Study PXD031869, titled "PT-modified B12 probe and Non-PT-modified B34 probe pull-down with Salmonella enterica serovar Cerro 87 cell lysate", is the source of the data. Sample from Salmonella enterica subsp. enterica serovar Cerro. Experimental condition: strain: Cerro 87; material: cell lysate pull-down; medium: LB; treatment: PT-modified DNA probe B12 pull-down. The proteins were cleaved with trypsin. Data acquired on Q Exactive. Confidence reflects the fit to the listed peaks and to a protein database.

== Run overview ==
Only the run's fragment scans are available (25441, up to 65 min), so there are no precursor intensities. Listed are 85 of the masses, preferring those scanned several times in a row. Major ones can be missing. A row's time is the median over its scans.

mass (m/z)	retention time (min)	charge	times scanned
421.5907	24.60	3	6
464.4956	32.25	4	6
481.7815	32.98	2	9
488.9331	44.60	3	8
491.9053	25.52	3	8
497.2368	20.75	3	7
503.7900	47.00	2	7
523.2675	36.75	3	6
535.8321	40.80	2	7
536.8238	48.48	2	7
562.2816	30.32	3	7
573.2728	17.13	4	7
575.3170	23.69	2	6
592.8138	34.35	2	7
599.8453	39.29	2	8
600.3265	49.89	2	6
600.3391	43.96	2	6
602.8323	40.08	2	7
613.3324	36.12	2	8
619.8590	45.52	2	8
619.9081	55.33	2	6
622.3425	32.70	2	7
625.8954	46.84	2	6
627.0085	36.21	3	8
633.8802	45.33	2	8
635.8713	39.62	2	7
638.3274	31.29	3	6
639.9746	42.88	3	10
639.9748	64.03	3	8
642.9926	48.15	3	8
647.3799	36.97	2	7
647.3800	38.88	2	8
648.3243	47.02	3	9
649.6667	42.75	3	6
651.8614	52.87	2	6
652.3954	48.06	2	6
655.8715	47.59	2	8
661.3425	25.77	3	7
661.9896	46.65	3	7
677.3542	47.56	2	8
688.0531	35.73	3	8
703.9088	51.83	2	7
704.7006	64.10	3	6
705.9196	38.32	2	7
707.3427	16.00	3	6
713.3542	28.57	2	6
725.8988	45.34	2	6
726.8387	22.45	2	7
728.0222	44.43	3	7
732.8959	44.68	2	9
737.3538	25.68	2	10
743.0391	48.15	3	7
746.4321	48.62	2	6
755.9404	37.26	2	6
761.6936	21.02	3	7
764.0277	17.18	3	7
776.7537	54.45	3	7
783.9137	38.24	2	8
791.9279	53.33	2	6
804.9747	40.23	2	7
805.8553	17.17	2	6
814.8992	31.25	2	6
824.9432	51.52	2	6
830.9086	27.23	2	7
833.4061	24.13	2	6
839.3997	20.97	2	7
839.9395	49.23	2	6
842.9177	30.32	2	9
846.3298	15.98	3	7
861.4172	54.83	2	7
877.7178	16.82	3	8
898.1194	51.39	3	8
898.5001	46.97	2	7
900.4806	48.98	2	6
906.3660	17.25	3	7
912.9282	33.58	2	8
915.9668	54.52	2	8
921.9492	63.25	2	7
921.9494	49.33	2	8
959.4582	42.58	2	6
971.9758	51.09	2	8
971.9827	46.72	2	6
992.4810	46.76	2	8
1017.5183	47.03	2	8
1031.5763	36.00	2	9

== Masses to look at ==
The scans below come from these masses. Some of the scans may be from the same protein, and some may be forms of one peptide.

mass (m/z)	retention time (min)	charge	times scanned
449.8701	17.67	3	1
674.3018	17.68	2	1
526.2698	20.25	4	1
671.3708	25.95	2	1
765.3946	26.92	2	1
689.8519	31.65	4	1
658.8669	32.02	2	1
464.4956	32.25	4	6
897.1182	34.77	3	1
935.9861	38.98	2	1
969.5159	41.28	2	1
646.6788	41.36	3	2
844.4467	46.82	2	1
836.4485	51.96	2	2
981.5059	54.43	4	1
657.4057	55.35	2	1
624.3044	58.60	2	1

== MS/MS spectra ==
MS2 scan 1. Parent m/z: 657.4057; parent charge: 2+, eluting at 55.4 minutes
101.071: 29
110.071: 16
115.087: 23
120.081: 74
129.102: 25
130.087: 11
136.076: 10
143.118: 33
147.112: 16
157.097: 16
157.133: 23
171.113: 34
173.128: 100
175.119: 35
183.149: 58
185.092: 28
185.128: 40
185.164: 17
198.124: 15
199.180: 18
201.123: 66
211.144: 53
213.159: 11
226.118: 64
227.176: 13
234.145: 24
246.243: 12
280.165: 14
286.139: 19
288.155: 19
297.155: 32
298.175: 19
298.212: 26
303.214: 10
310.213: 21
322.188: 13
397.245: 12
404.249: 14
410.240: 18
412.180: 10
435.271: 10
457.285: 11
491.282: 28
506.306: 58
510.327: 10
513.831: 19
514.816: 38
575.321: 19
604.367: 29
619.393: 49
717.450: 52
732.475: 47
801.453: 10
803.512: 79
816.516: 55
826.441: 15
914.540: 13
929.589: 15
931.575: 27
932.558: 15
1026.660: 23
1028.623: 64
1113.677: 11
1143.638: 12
Top hit: SLSPLVLLSGISK (secure)
Fragment ions:
- 173.128: a2
- 201.123: b2
- 816.516: y8
- 717.450: y7
- 604.367: y6
- 491.282: y5
- 129.102: y1-H2O
- 234.145: y2
- 1026.660: y10
- 310.213: internal PLV
- 288.155: b3
- 513.831: y10++
- 298.175: internal LSP
- 147.112: y1
- 404.249: y4
- 280.165: internal LSP-H2O
- 397.245: internal SPLV
- 130.087: y1-NH3
- 1113.677: y11

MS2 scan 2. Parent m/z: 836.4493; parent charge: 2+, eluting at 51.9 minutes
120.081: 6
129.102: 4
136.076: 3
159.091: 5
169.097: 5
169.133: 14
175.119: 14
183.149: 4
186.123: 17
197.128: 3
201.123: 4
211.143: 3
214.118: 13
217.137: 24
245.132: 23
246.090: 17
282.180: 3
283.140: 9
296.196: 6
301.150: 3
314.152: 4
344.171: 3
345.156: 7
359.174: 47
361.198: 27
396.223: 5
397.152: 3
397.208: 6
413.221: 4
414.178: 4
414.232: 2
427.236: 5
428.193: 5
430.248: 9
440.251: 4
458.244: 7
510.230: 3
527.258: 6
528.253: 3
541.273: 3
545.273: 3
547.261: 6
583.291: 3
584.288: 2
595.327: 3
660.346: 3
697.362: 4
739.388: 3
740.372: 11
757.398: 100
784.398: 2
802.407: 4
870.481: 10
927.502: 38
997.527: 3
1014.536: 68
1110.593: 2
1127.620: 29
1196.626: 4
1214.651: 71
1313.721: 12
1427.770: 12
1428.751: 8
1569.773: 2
Top hit: IMNVSLSGIPLGEWR (secure)
Fragment ions:
- 757.398: y6
- 1214.651: y11
- 1014.536: y9
- 359.174: b3
- 927.502: y8
- 1127.620: y10
- 361.198: y2
- 217.137: a2
- 245.132: b2
- 246.090: internal MN
- 186.123: internal NV-CO
- 175.119: y1
- 214.118: internal NV
- 1427.770: y13
- 1313.721: y12
- 740.372: y6-NH3
- 870.481: y7
- 430.248: a4
- 283.140: internal NVS-H2O
- 345.156: internal MNV
- 458.244: b4
- 397.208: internal PLGE
- 547.261: y4
- 427.236: y7-NH3++
- 159.091: immonium W
- 201.123: internal SL
- 183.149: internal IP-CO
- 802.407: b8
- 545.273: b5
- 739.388: y6-H2O
- 301.150: internal NVS
- 344.171: y2-NH3
- 528.253: b5-NH3
- 211.143: internal IP
- 660.346: y5
- 784.398: b8-H2O
- 414.232: internal NVSL
- 1110.593: y10-NH3

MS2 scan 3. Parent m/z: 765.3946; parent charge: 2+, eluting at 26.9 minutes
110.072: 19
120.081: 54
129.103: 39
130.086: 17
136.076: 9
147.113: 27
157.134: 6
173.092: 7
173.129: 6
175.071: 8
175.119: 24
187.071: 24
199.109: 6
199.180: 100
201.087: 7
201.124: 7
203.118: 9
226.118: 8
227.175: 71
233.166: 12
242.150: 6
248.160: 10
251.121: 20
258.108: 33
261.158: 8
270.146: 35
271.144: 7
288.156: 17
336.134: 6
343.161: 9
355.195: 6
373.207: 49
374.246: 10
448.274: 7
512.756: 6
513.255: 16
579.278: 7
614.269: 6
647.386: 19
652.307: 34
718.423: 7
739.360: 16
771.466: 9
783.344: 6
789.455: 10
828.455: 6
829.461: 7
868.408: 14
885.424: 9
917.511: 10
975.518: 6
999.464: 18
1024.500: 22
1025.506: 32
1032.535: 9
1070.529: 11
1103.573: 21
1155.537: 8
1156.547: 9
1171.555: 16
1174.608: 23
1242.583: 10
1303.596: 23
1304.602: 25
Top hit: none found

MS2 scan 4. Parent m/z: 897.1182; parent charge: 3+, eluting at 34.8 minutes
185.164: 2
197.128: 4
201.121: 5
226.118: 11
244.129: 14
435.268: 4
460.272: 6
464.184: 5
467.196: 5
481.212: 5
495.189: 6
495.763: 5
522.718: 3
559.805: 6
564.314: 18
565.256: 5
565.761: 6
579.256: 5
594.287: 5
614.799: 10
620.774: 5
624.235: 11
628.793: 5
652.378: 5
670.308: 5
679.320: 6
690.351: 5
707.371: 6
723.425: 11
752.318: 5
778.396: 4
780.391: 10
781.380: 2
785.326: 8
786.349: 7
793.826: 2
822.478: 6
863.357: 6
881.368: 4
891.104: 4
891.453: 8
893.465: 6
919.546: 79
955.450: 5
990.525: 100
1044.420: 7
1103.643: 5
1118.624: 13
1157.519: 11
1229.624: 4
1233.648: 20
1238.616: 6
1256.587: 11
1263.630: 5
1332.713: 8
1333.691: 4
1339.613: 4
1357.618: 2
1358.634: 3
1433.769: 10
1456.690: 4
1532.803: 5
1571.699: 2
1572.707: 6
Top hit: AGNDHEKEYLVTVDKPITDEFIR (secure)
Fragment ions:
- 990.525: y8
- 1233.648: y10
- 564.314: y4
- 244.129: internal DK
- 1118.624: y9
- 624.235: b6
- 1256.587: b11
- 1157.519: b10
- 780.391: y6
- 1433.769: y12
- 1332.713: y11
- 891.453: parent-NH3+++
- 1044.420: b9
- 786.349: b14++
- 679.320: b12++
- 495.189: b5
- 559.805: y9++
- 863.357: b8-H2O
- 893.465: y7
- 670.308: b12-H2O++
- 201.121: internal VT
- 752.318: b7
- 579.256: b10++
- 467.196: a5
- 628.793: b11++
- 1532.803: y13
- 495.763: y8++
- 881.368: b8
- 435.268: y3
- 891.104: parent-H2O+++
- 1456.690: b13
- 1339.613: b12-H2O
- 522.718: b9++
- 1571.699: b14
- 1357.618: b12

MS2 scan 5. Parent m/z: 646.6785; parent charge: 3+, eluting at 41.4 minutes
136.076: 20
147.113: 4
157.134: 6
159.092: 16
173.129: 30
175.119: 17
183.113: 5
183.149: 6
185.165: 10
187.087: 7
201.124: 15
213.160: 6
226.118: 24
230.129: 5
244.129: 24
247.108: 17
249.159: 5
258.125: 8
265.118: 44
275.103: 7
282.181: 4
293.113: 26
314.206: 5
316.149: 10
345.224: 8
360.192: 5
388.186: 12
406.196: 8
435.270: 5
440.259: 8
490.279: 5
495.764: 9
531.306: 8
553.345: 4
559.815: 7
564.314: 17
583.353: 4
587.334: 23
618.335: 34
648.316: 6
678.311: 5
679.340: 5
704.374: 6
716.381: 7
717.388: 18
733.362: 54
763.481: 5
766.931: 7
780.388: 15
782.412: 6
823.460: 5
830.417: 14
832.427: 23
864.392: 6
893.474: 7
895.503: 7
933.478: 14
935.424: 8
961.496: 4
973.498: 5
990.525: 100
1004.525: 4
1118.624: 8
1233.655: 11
Relative to scan 4, this peptide measures about 751.32 Da lighter. The peaks in common include scan 4's y4, y6, y7, y8, y8++, y9, y9++ and y10. Shifted by that mass: scan 4's b10 to 406.196 (b3 here).
Top hit: EYLVTVDKPITDEFIR (secure)
Fragment ions:
- 990.525: y8
- 265.118: a2
- 173.129: internal VT-CO
- 293.113: b2
- 244.129: internal DK
- 136.076: immonium Y
- 717.388: y12++
- 564.314: y4
- 175.119: y1
- 201.124: internal VT
- 780.388: y6
- 388.186: b3-H2O
- 1233.655: y10
- 185.165: internal LV-CO
- 316.149: internal TVD
- 495.764: y8++
- 406.196: b3
- 1118.624: y9
- 893.474: y7
- 275.103: b2-H2O
- 559.815: y9++
- 213.160: internal LV
- 435.270: y3
- 183.113: internal VT-H2O
- 973.498: y8-NH3
- 314.206: internal LVT
- 823.460: y14++
- 679.340: y5

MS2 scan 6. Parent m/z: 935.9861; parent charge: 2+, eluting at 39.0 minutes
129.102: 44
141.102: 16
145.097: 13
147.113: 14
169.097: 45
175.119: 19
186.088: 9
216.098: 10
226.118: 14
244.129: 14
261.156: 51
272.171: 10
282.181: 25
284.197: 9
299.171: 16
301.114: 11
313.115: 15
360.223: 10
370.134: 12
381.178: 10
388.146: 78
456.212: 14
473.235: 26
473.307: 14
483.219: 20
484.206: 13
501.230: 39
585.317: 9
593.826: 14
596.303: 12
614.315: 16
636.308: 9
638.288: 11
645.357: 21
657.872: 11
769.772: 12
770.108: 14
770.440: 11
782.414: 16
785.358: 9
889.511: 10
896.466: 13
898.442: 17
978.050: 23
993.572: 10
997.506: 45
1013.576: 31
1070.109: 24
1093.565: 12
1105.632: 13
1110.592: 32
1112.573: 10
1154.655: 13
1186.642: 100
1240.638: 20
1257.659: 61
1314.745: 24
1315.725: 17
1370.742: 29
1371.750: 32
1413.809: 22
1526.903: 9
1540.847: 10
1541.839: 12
Top hit: DSQGLIFLTNHGDLVNK (secure)
Fragment ions:
- 388.146: b4
- 1257.659: y11
- 261.156: y2
- 997.506: y9
- 129.102: y1-H2O
- 501.230: b5
- 1110.592: y10
- 1371.750: y12 isotope
- 1370.742: y12
- 473.235: a5
- 645.357: y6
- 1240.638: y11-NH3
- 483.219: b5-H2O
- 782.414: y7
- 299.171: internal QGL
- 614.315: b6
- 313.115: b3-H2O
- 147.113: y1
- 244.129: y2-NH3
- 473.307: y4
- 484.206: b5-NH3
- 896.466: y8
- 596.303: b6-H2O
- 370.134: b4-H2O
- 1541.839: y14 isotope
- 1093.565: y10-NH3
- 216.098: internal SQ
- 360.223: y3
- 1540.847: y14
- 284.197: internal GLI
- 186.088: internal QG

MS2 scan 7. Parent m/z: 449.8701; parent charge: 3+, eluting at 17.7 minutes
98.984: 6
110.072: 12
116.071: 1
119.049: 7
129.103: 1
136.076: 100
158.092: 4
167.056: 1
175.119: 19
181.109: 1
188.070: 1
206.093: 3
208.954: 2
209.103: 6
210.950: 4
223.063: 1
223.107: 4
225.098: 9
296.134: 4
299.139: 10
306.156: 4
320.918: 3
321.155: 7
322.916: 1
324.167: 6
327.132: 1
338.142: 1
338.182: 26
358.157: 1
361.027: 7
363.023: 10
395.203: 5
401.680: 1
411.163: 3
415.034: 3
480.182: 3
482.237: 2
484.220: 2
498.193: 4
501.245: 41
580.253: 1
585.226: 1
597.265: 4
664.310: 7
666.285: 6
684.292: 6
Top hit: VSHASDSYYYR (secure)
Fragment ions:
- 136.076: immonium Y
- 501.245: y3
- 338.182: y2
- 175.119: y1
- 110.072: immonium H
- 299.139: b6++
- 225.098: internal SH
- 664.310: y4
- 321.155: y2-NH3
- 666.285: b7-H2O
- 324.167: b3
- 209.103: internal HA
- 684.292: b7
- 395.203: b4
- 158.092: y1-NH3
- 597.265: b6
- 296.134: internal SHA
- 306.156: b3-H2O
- 411.163: internal HASD
- 484.220: y3-NH3
- 482.237: b5
- 327.132: internal YY
- 181.109: internal HA-CO

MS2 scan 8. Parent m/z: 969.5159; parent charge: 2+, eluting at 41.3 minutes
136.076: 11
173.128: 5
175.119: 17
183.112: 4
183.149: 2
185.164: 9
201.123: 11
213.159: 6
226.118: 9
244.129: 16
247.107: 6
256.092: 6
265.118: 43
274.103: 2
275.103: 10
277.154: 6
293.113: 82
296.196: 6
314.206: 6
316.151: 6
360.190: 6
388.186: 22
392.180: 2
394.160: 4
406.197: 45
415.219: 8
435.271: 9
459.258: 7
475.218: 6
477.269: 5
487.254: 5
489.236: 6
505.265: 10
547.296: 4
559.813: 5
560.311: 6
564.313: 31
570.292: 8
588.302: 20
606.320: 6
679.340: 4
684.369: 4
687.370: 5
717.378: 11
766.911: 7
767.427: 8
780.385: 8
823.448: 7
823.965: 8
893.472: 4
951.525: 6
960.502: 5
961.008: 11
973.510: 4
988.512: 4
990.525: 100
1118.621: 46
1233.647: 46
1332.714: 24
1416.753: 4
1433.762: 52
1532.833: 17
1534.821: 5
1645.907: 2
The same neutral mass as scan 5, at another charge and at about the same time. Shared peaks include that scan's y5, y6, y7, y8, y9, y9++, y10 and y12++.
Top hit: EYLVTVDKPITDEFIR (secure)
Fragment ions:
- 990.525: y8
- 293.113: b2
- 1433.762: y12
- 1233.647: y10
- 1118.621: y9
- 406.197: b3
- 265.118: a2
- 564.313: y4
- 1332.714: y11
- 388.186: b3-H2O
- 588.302: b5-H2O
- 175.119: y1
- 1532.833: y13
- 244.129: internal DK
- 961.008: parent-NH3++
- 201.123: internal VT
- 717.378: y12++
- 136.076: immonium Y
- 505.265: b4
- 275.103: b2-H2O
- 435.271: y3
- 185.164: internal LV-CO
- 780.385: y6
- 415.219: internal VTVD
- 766.911: y13++
- 316.151: internal TVD
- 277.154: internal YL
- 296.196: internal LVT-H2O
- 560.311: y9++ isotope
- 213.159: internal LV
- 314.206: internal LVT
- 477.269: a4
- 173.128: internal VT-CO
- 687.370: b6-H2O
- 559.813: y9++
- 487.254: b4-H2O
- 960.502: parent-H2O++
- 679.340: y5
- 893.472: y7
- 183.112: internal VT-H2O
- 1645.907: y14

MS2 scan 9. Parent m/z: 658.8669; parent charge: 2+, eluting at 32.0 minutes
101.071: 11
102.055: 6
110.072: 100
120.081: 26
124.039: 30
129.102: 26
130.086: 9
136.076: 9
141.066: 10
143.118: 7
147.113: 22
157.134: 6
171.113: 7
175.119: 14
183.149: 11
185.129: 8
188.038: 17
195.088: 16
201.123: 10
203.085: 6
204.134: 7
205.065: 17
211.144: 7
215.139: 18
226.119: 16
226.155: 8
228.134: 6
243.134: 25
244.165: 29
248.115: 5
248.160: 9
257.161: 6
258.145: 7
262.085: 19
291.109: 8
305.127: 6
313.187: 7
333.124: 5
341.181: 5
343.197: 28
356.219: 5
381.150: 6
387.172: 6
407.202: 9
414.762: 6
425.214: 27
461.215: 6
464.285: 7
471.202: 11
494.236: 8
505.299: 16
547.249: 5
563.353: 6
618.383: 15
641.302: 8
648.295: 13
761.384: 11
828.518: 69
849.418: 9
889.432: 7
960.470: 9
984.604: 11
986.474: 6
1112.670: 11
Top hit: GM(+15.99)GAGVPILGTVTK (secure)
Fragment ions:
- 828.518: y8
- 425.214: b6-CH4SO
- 129.102: y1-H2O
- 147.113: y1
- 262.085: b3
- 205.065: b2
- 505.299: y5
- 618.383: y6
- 1112.670: y12
- 471.202: b6-H2O
- 984.604: y10
- 141.066: b2-CH4SO
- 248.160: y2
- 130.086: y1-NH3
- 258.145: internal GTV
- 414.762: y8++
- 305.127: a4
- 228.134: internal AGV
- 333.124: b4
Looks chimeric with: LELAQLTAEGDR (2+, m/z 658.35): y1 175.119, b2 243.134, b3 356.219, y5 547.249, y6 648.295, y7 761.384, y8 889.432, y9 960.470

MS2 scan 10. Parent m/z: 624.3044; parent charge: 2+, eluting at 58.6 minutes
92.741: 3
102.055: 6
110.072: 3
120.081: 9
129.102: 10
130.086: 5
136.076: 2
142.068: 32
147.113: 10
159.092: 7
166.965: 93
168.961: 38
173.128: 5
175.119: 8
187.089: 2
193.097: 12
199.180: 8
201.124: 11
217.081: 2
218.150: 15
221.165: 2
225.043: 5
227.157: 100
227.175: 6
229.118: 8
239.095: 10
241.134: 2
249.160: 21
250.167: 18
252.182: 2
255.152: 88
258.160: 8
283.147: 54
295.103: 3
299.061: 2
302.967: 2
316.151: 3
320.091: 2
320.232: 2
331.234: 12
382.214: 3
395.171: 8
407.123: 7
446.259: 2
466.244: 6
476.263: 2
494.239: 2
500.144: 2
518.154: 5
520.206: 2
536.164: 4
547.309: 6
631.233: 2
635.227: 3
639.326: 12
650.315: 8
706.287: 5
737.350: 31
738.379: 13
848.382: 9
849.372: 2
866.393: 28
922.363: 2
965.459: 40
Top hit: no reliable match

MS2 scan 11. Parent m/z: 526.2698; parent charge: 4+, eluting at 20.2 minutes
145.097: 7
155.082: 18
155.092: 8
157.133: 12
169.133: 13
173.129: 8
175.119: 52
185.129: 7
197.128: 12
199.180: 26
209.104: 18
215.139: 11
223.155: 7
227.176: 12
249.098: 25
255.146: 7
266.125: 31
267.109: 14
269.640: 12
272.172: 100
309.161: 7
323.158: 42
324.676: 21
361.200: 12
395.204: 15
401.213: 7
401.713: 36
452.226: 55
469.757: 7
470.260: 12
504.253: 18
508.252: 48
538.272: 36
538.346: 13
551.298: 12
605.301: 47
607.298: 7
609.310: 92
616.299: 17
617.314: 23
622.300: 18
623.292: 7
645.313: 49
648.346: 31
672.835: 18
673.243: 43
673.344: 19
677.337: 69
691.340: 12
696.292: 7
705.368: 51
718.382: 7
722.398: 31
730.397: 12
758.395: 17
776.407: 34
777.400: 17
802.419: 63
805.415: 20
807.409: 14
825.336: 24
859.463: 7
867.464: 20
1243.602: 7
Top hit: HQLEHILNEEHIAHEPR (secure)
Fragment ions:
- 272.172: y2
- 609.310: y5
- 175.119: y1
- 705.368: y6-NH3
- 645.313: b5
- 508.252: b4
- 323.158: b5++
- 538.272: y4
- 266.125: b2
- 722.398: y6
- 199.180: internal IL-CO
- 249.098: b2-NH3
- 617.314: a5
- 672.835: y11++
- 209.104: internal AH
- 622.300: b10++
- 758.395: b6
- 616.299: y10++
- 267.109: internal EH
- 470.260: internal ILNE
- 269.640: y4++
- 361.200: b3-H2O
- 227.176: internal IL
- 157.133: internal IA-CO
- 730.397: a6
- 185.129: internal IA
- 401.213: y3
- 255.146: y2-NH3
- 859.463: y7
- 1243.602: b10

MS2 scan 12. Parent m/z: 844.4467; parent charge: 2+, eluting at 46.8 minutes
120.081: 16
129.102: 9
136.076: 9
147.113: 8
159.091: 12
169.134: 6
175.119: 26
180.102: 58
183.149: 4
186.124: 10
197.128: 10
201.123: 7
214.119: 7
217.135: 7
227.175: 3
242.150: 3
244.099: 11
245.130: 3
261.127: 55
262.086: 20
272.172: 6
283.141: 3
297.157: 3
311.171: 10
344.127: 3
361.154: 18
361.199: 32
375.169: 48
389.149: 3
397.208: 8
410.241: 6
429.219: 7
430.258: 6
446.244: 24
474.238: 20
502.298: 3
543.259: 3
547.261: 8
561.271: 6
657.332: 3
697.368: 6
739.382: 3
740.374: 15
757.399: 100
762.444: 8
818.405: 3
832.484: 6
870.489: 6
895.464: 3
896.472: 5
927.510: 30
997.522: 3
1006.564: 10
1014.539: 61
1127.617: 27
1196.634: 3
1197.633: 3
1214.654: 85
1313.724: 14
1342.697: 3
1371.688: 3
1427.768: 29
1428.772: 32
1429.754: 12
Relative to scan 2, this peptide measures about 15.99 Da heavier. Recurring here: that scan's y6, y7, y8, y9, y10, y11, y12 and y13. Moved by the same mass: that scan's b2 to 261.127, b3 to 375.169, b4 to 474.238, b5 to 561.271, b8 to 818.405.
Top hit: IM(+15.99)NVSLSGIPLGEWR (secure)
Fragment ions:
- 757.399: y6
- 1214.654: y11
- 1014.539: y9
- 261.127: b2
- 375.169: b3
- 1428.772: y13 isotope
- 361.199: y2
- 927.510: y8
- 1427.768: y13
- 1127.617: y10
- 175.119: y1
- 446.244: a4
- 262.086: internal M(+15.99)N
- 474.238: b4
- 361.154: internal M(+15.99)NV
- 740.374: y6-NH3
- 1313.724: y12
- 159.091: immonium W
- 311.171: b3-CH4SO
- 197.128: b2-CH4SO
- 186.124: internal NV-CO
- 397.208: internal PLGE
- 547.261: y4
- 214.119: internal NV
- 201.123: internal SL
- 561.271: b5
- 870.489: y7
- 410.241: b4-CH4SO
- 543.259: b5-H2O
- 657.332: b6-NH3
- 1197.633: y11-NH3
- 818.405: b8
- 1196.634: y11-H2O
- 739.382: y6-H2O

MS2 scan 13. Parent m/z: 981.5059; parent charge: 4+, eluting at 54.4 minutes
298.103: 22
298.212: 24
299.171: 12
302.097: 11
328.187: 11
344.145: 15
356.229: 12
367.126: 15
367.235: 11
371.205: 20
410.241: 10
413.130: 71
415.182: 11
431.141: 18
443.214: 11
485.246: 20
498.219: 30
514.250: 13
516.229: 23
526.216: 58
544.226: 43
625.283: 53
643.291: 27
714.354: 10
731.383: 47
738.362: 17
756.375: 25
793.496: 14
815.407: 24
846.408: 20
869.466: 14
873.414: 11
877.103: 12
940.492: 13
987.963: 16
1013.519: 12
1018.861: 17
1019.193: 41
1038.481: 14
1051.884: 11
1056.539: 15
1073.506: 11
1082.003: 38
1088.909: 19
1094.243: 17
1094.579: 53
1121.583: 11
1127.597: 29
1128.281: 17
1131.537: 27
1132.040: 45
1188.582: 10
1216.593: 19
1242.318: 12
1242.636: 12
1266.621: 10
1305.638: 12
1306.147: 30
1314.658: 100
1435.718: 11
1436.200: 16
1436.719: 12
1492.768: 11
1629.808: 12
Top hit: EADDLVLIALNKPVGIVSTTEDGERDNIVDFVNHSK (secure)
Fragment ions:
- 1314.658: y24++
- 413.130: b4-H2O
- 526.216: b5-H2O
- 625.283: y16+++
- 1094.579: y30+++ isotope
- 731.383: y6
- 1132.040: y20++ isotope
- 544.226: b5
- 1019.193: y28+++ isotope
- 1082.003: y19++
- 1306.147: y24-NH3++
- 1131.537: y20++
- 643.291: b6
- 756.375: b7
- 298.212: internal LIA
- 815.407: y14++
- 516.229: a5
- 298.103: b3-H2O
- 371.205: y3
- 485.246: y4
- 846.408: y7
- 1216.593: y22++
- 431.141: b4
- 738.362: b7-H2O
- 1018.861: y28+++
- 1094.243: y30+++
- 987.963: y17++
- 344.145: internal DDL
- 1056.539: y29+++
- 1038.481: y18++
- 869.466: b8
- 940.492: b9
- 299.171: internal ALN
- 1305.638: y24-H2O++
- 356.229: internal LNK
- 1629.808: y14
- 415.182: internal ADDL
- 443.214: internal DDLV
- 328.187: internal DLV
- 302.097: internal ADD
- 1435.718: y26++
- 367.235: internal PVGI
- 1073.506: y19-NH3++
- 714.354: y6-NH3

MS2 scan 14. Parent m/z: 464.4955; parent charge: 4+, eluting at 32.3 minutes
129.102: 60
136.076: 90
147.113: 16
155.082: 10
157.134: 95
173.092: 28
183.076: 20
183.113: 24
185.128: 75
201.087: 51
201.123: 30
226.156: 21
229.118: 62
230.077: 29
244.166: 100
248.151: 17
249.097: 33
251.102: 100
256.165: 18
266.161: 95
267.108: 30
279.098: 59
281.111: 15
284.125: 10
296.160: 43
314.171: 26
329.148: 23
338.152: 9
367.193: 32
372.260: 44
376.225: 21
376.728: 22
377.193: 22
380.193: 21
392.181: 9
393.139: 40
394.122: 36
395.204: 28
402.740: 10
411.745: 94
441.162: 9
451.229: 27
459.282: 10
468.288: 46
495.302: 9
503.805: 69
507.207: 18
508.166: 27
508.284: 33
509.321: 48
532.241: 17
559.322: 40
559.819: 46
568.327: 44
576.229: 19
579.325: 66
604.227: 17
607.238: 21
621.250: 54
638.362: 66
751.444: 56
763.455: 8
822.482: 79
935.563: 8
Top hit: unassigned

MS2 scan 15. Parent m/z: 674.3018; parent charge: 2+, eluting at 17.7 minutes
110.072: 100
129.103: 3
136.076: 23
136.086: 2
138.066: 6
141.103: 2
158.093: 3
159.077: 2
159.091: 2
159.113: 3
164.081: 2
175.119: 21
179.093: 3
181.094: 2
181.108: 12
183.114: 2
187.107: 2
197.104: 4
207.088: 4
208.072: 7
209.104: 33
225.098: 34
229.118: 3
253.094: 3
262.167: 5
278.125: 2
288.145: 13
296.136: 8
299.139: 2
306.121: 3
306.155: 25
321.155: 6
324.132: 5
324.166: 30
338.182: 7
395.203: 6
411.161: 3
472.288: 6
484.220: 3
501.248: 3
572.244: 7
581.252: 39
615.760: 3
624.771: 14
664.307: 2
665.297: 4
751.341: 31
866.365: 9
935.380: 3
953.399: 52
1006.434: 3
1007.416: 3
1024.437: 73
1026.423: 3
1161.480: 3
The same neutral mass as scan 7, in a different charge state and at about the same time. Shared peaks include that scan's b3, b4, y1, y2, y3 and y4.
Top hit: VSHASDSYYYR (secure)
Fragment ions:
- 110.072: immonium H
- 1024.437: y8
- 953.399: y7
- 581.252: y9++
- 225.098: internal SH
- 209.104: internal HA
- 751.341: y5
- 324.166: b3
- 306.155: b3-H2O
- 136.076: immonium Y
- 175.119: y1
- 624.771: y10++
- 181.108: internal HA-CO
- 866.365: y6
- 296.136: internal SHA
- 572.244: y9-H2O++
- 338.182: y2
- 395.203: b4
- 321.155: y2-NH3
- 197.104: internal SH-CO
- 207.088: internal SH-H2O
- 665.297: parent-H2O++
- 159.113: a2
- 615.760: y10-H2O++
- 484.220: y3-NH3
- 411.161: internal HASD
- 158.093: y1-NH3
- 1006.434: y8-H2O
- 501.248: y3
- 1007.416: y8-NH3
- 935.380: y7-H2O
- 664.307: y4
- 159.077: internal AS
- 278.125: internal SHA-H2O
- 187.107: b2

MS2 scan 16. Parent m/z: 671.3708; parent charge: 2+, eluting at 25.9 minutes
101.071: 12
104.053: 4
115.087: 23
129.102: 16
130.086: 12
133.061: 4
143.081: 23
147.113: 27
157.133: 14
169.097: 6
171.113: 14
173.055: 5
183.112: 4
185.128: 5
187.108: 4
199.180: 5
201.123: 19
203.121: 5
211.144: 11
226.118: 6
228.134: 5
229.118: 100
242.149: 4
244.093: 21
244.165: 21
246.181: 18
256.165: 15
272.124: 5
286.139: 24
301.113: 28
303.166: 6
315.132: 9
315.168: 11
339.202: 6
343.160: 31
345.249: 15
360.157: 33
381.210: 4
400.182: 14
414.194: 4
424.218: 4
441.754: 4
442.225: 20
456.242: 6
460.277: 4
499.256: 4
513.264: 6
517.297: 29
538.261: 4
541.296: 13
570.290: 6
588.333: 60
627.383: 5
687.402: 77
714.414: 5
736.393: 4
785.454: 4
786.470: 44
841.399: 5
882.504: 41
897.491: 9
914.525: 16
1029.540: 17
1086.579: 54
Top hit: AAIGDQVVAGDVVK (secure)
Fragment ions:
- 687.402: y7
- 588.333: y6
- 1086.579: y11
- 786.470: y8
- 343.160: internal DQV
- 517.297: y5
- 301.113: internal GDQ
- 147.113: y1
- 286.139: internal IGD
- 143.081: b2
- 115.087: a2
- 244.093: internal DQ
- 442.225: internal DQVV
- 246.181: y2
- 914.525: y9
- 129.102: y1-H2O
- 256.165: b3
- 345.249: y3
- 171.113: internal IG
- 400.182: internal GDQV
- 157.133: internal AI-CO
- 101.071: immonium Q
- 130.086: y1-NH3
- 185.128: internal AI
- 173.055: internal GD
- 272.124: internal GDV
- 228.134: internal QV
- 242.149: internal AIG
- 414.194: internal IGDQ
- 460.277: y4
- 538.261: b6-H2O
- 736.393: b8-H2O

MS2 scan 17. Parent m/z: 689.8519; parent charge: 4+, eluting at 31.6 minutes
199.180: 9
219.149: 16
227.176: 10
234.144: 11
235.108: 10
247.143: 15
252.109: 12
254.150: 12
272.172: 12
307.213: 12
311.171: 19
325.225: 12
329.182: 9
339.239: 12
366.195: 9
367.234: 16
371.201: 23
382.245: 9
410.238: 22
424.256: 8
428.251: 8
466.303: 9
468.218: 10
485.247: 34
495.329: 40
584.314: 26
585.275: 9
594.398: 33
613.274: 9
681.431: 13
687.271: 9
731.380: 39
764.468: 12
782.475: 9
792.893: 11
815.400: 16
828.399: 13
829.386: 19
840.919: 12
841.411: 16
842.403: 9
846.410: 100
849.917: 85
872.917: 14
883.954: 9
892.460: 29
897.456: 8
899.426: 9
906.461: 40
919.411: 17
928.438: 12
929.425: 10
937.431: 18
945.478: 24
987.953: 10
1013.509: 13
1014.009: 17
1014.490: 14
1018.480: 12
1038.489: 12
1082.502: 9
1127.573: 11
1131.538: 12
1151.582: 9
Against scan 13, the neutral mass is about 1166.62 Da lighter. Shared peaks include scan 13's y3, y4, y6, y7, y14++, y17++, y18++ and y20++.
Top hit: KPVGIVSTTEDGERDNIVDFVNHSK (secure)
Fragment ions:
- 846.410: y7
- 849.917: b16++
- 495.329: b5
- 906.461: b17++
- 731.380: y6
- 485.247: y4
- 594.398: b6
- 584.314: y5
- 945.478: y8
- 371.201: y3
- 829.386: y7-NH3
- 937.431: y16++
- 1014.009: b19++ isotope
- 841.411: b16-NH3++
- 367.234: internal PVGI
- 815.400: y14++
- 219.149: internal FV-CO
- 247.143: internal FV
- 872.917: y15++
- 828.399: y7-H2O
- 681.431: b7
- 1013.509: b19++
- 252.109: internal NH
- 254.150: internal PVG
- 325.225: b3
- 1131.538: y20++
- 1038.489: y18++
- 928.438: y8-NH3
- 840.919: b16-H2O++
- 764.468: b8-H2O
- 307.213: b3-H2O
- 234.144: y2
- 792.893: b15++
- 468.218: y4-NH3
- 987.953: y17++
- 466.303: internal PVGIV
- 366.195: y6++
- 782.475: b8
- 382.245: b4
- 897.456: b17-H2O++

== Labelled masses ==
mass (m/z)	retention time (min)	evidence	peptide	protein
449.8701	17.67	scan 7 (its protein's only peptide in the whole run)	VSHASDSYYYR	elaB (rests on one peptide)
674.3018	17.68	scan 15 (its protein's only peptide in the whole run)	VSHASDSYYYR	elaB (rests on one peptide)
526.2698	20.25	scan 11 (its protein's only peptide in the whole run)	HQLEHILNEEHIAHEPR	dnaX (rests on one peptide)
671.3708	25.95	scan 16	AAIGDQVVAGDVVK	rluF
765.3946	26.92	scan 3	no label	-
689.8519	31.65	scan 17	KPVGIVSTTEDGERDNIVDFVNHSK	rluF
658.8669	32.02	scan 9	GM(+15.99)GAGVPILGTVTK	rluF
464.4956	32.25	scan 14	no label	-
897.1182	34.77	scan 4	AGNDHEKEYLVTVDKPITDEFIR	rluF
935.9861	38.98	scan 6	DSQGLIFLTNHGDLVNK	rluF
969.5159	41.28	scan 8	EYLVTVDKPITDEFIR	rluF
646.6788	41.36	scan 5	EYLVTVDKPITDEFIR	rluF
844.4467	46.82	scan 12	IM(+15.99)NVSLSGIPLGEWR	rluF
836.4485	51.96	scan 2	IMNVSLSGIPLGEWR	rluF
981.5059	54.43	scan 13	EADDLVLIALNKPVGIVSTTEDGERDNIVDFVNHSK	rluF
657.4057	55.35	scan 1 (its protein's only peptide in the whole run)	SLSPLVLLSGISK	potA (rests on one peptide)
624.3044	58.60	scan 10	no label	-

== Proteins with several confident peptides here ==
- Scans 2, 4, 5, 6, 8, 9, 12, 13, 16 and 17: 8 peptides of Dual-specificity RNA pseudouridine synthase RluF (rluF, Q8Z1V3). These scans cover residues 40-53, 63-98, 109-125, 129-165 and 208-222 of its 289 residues.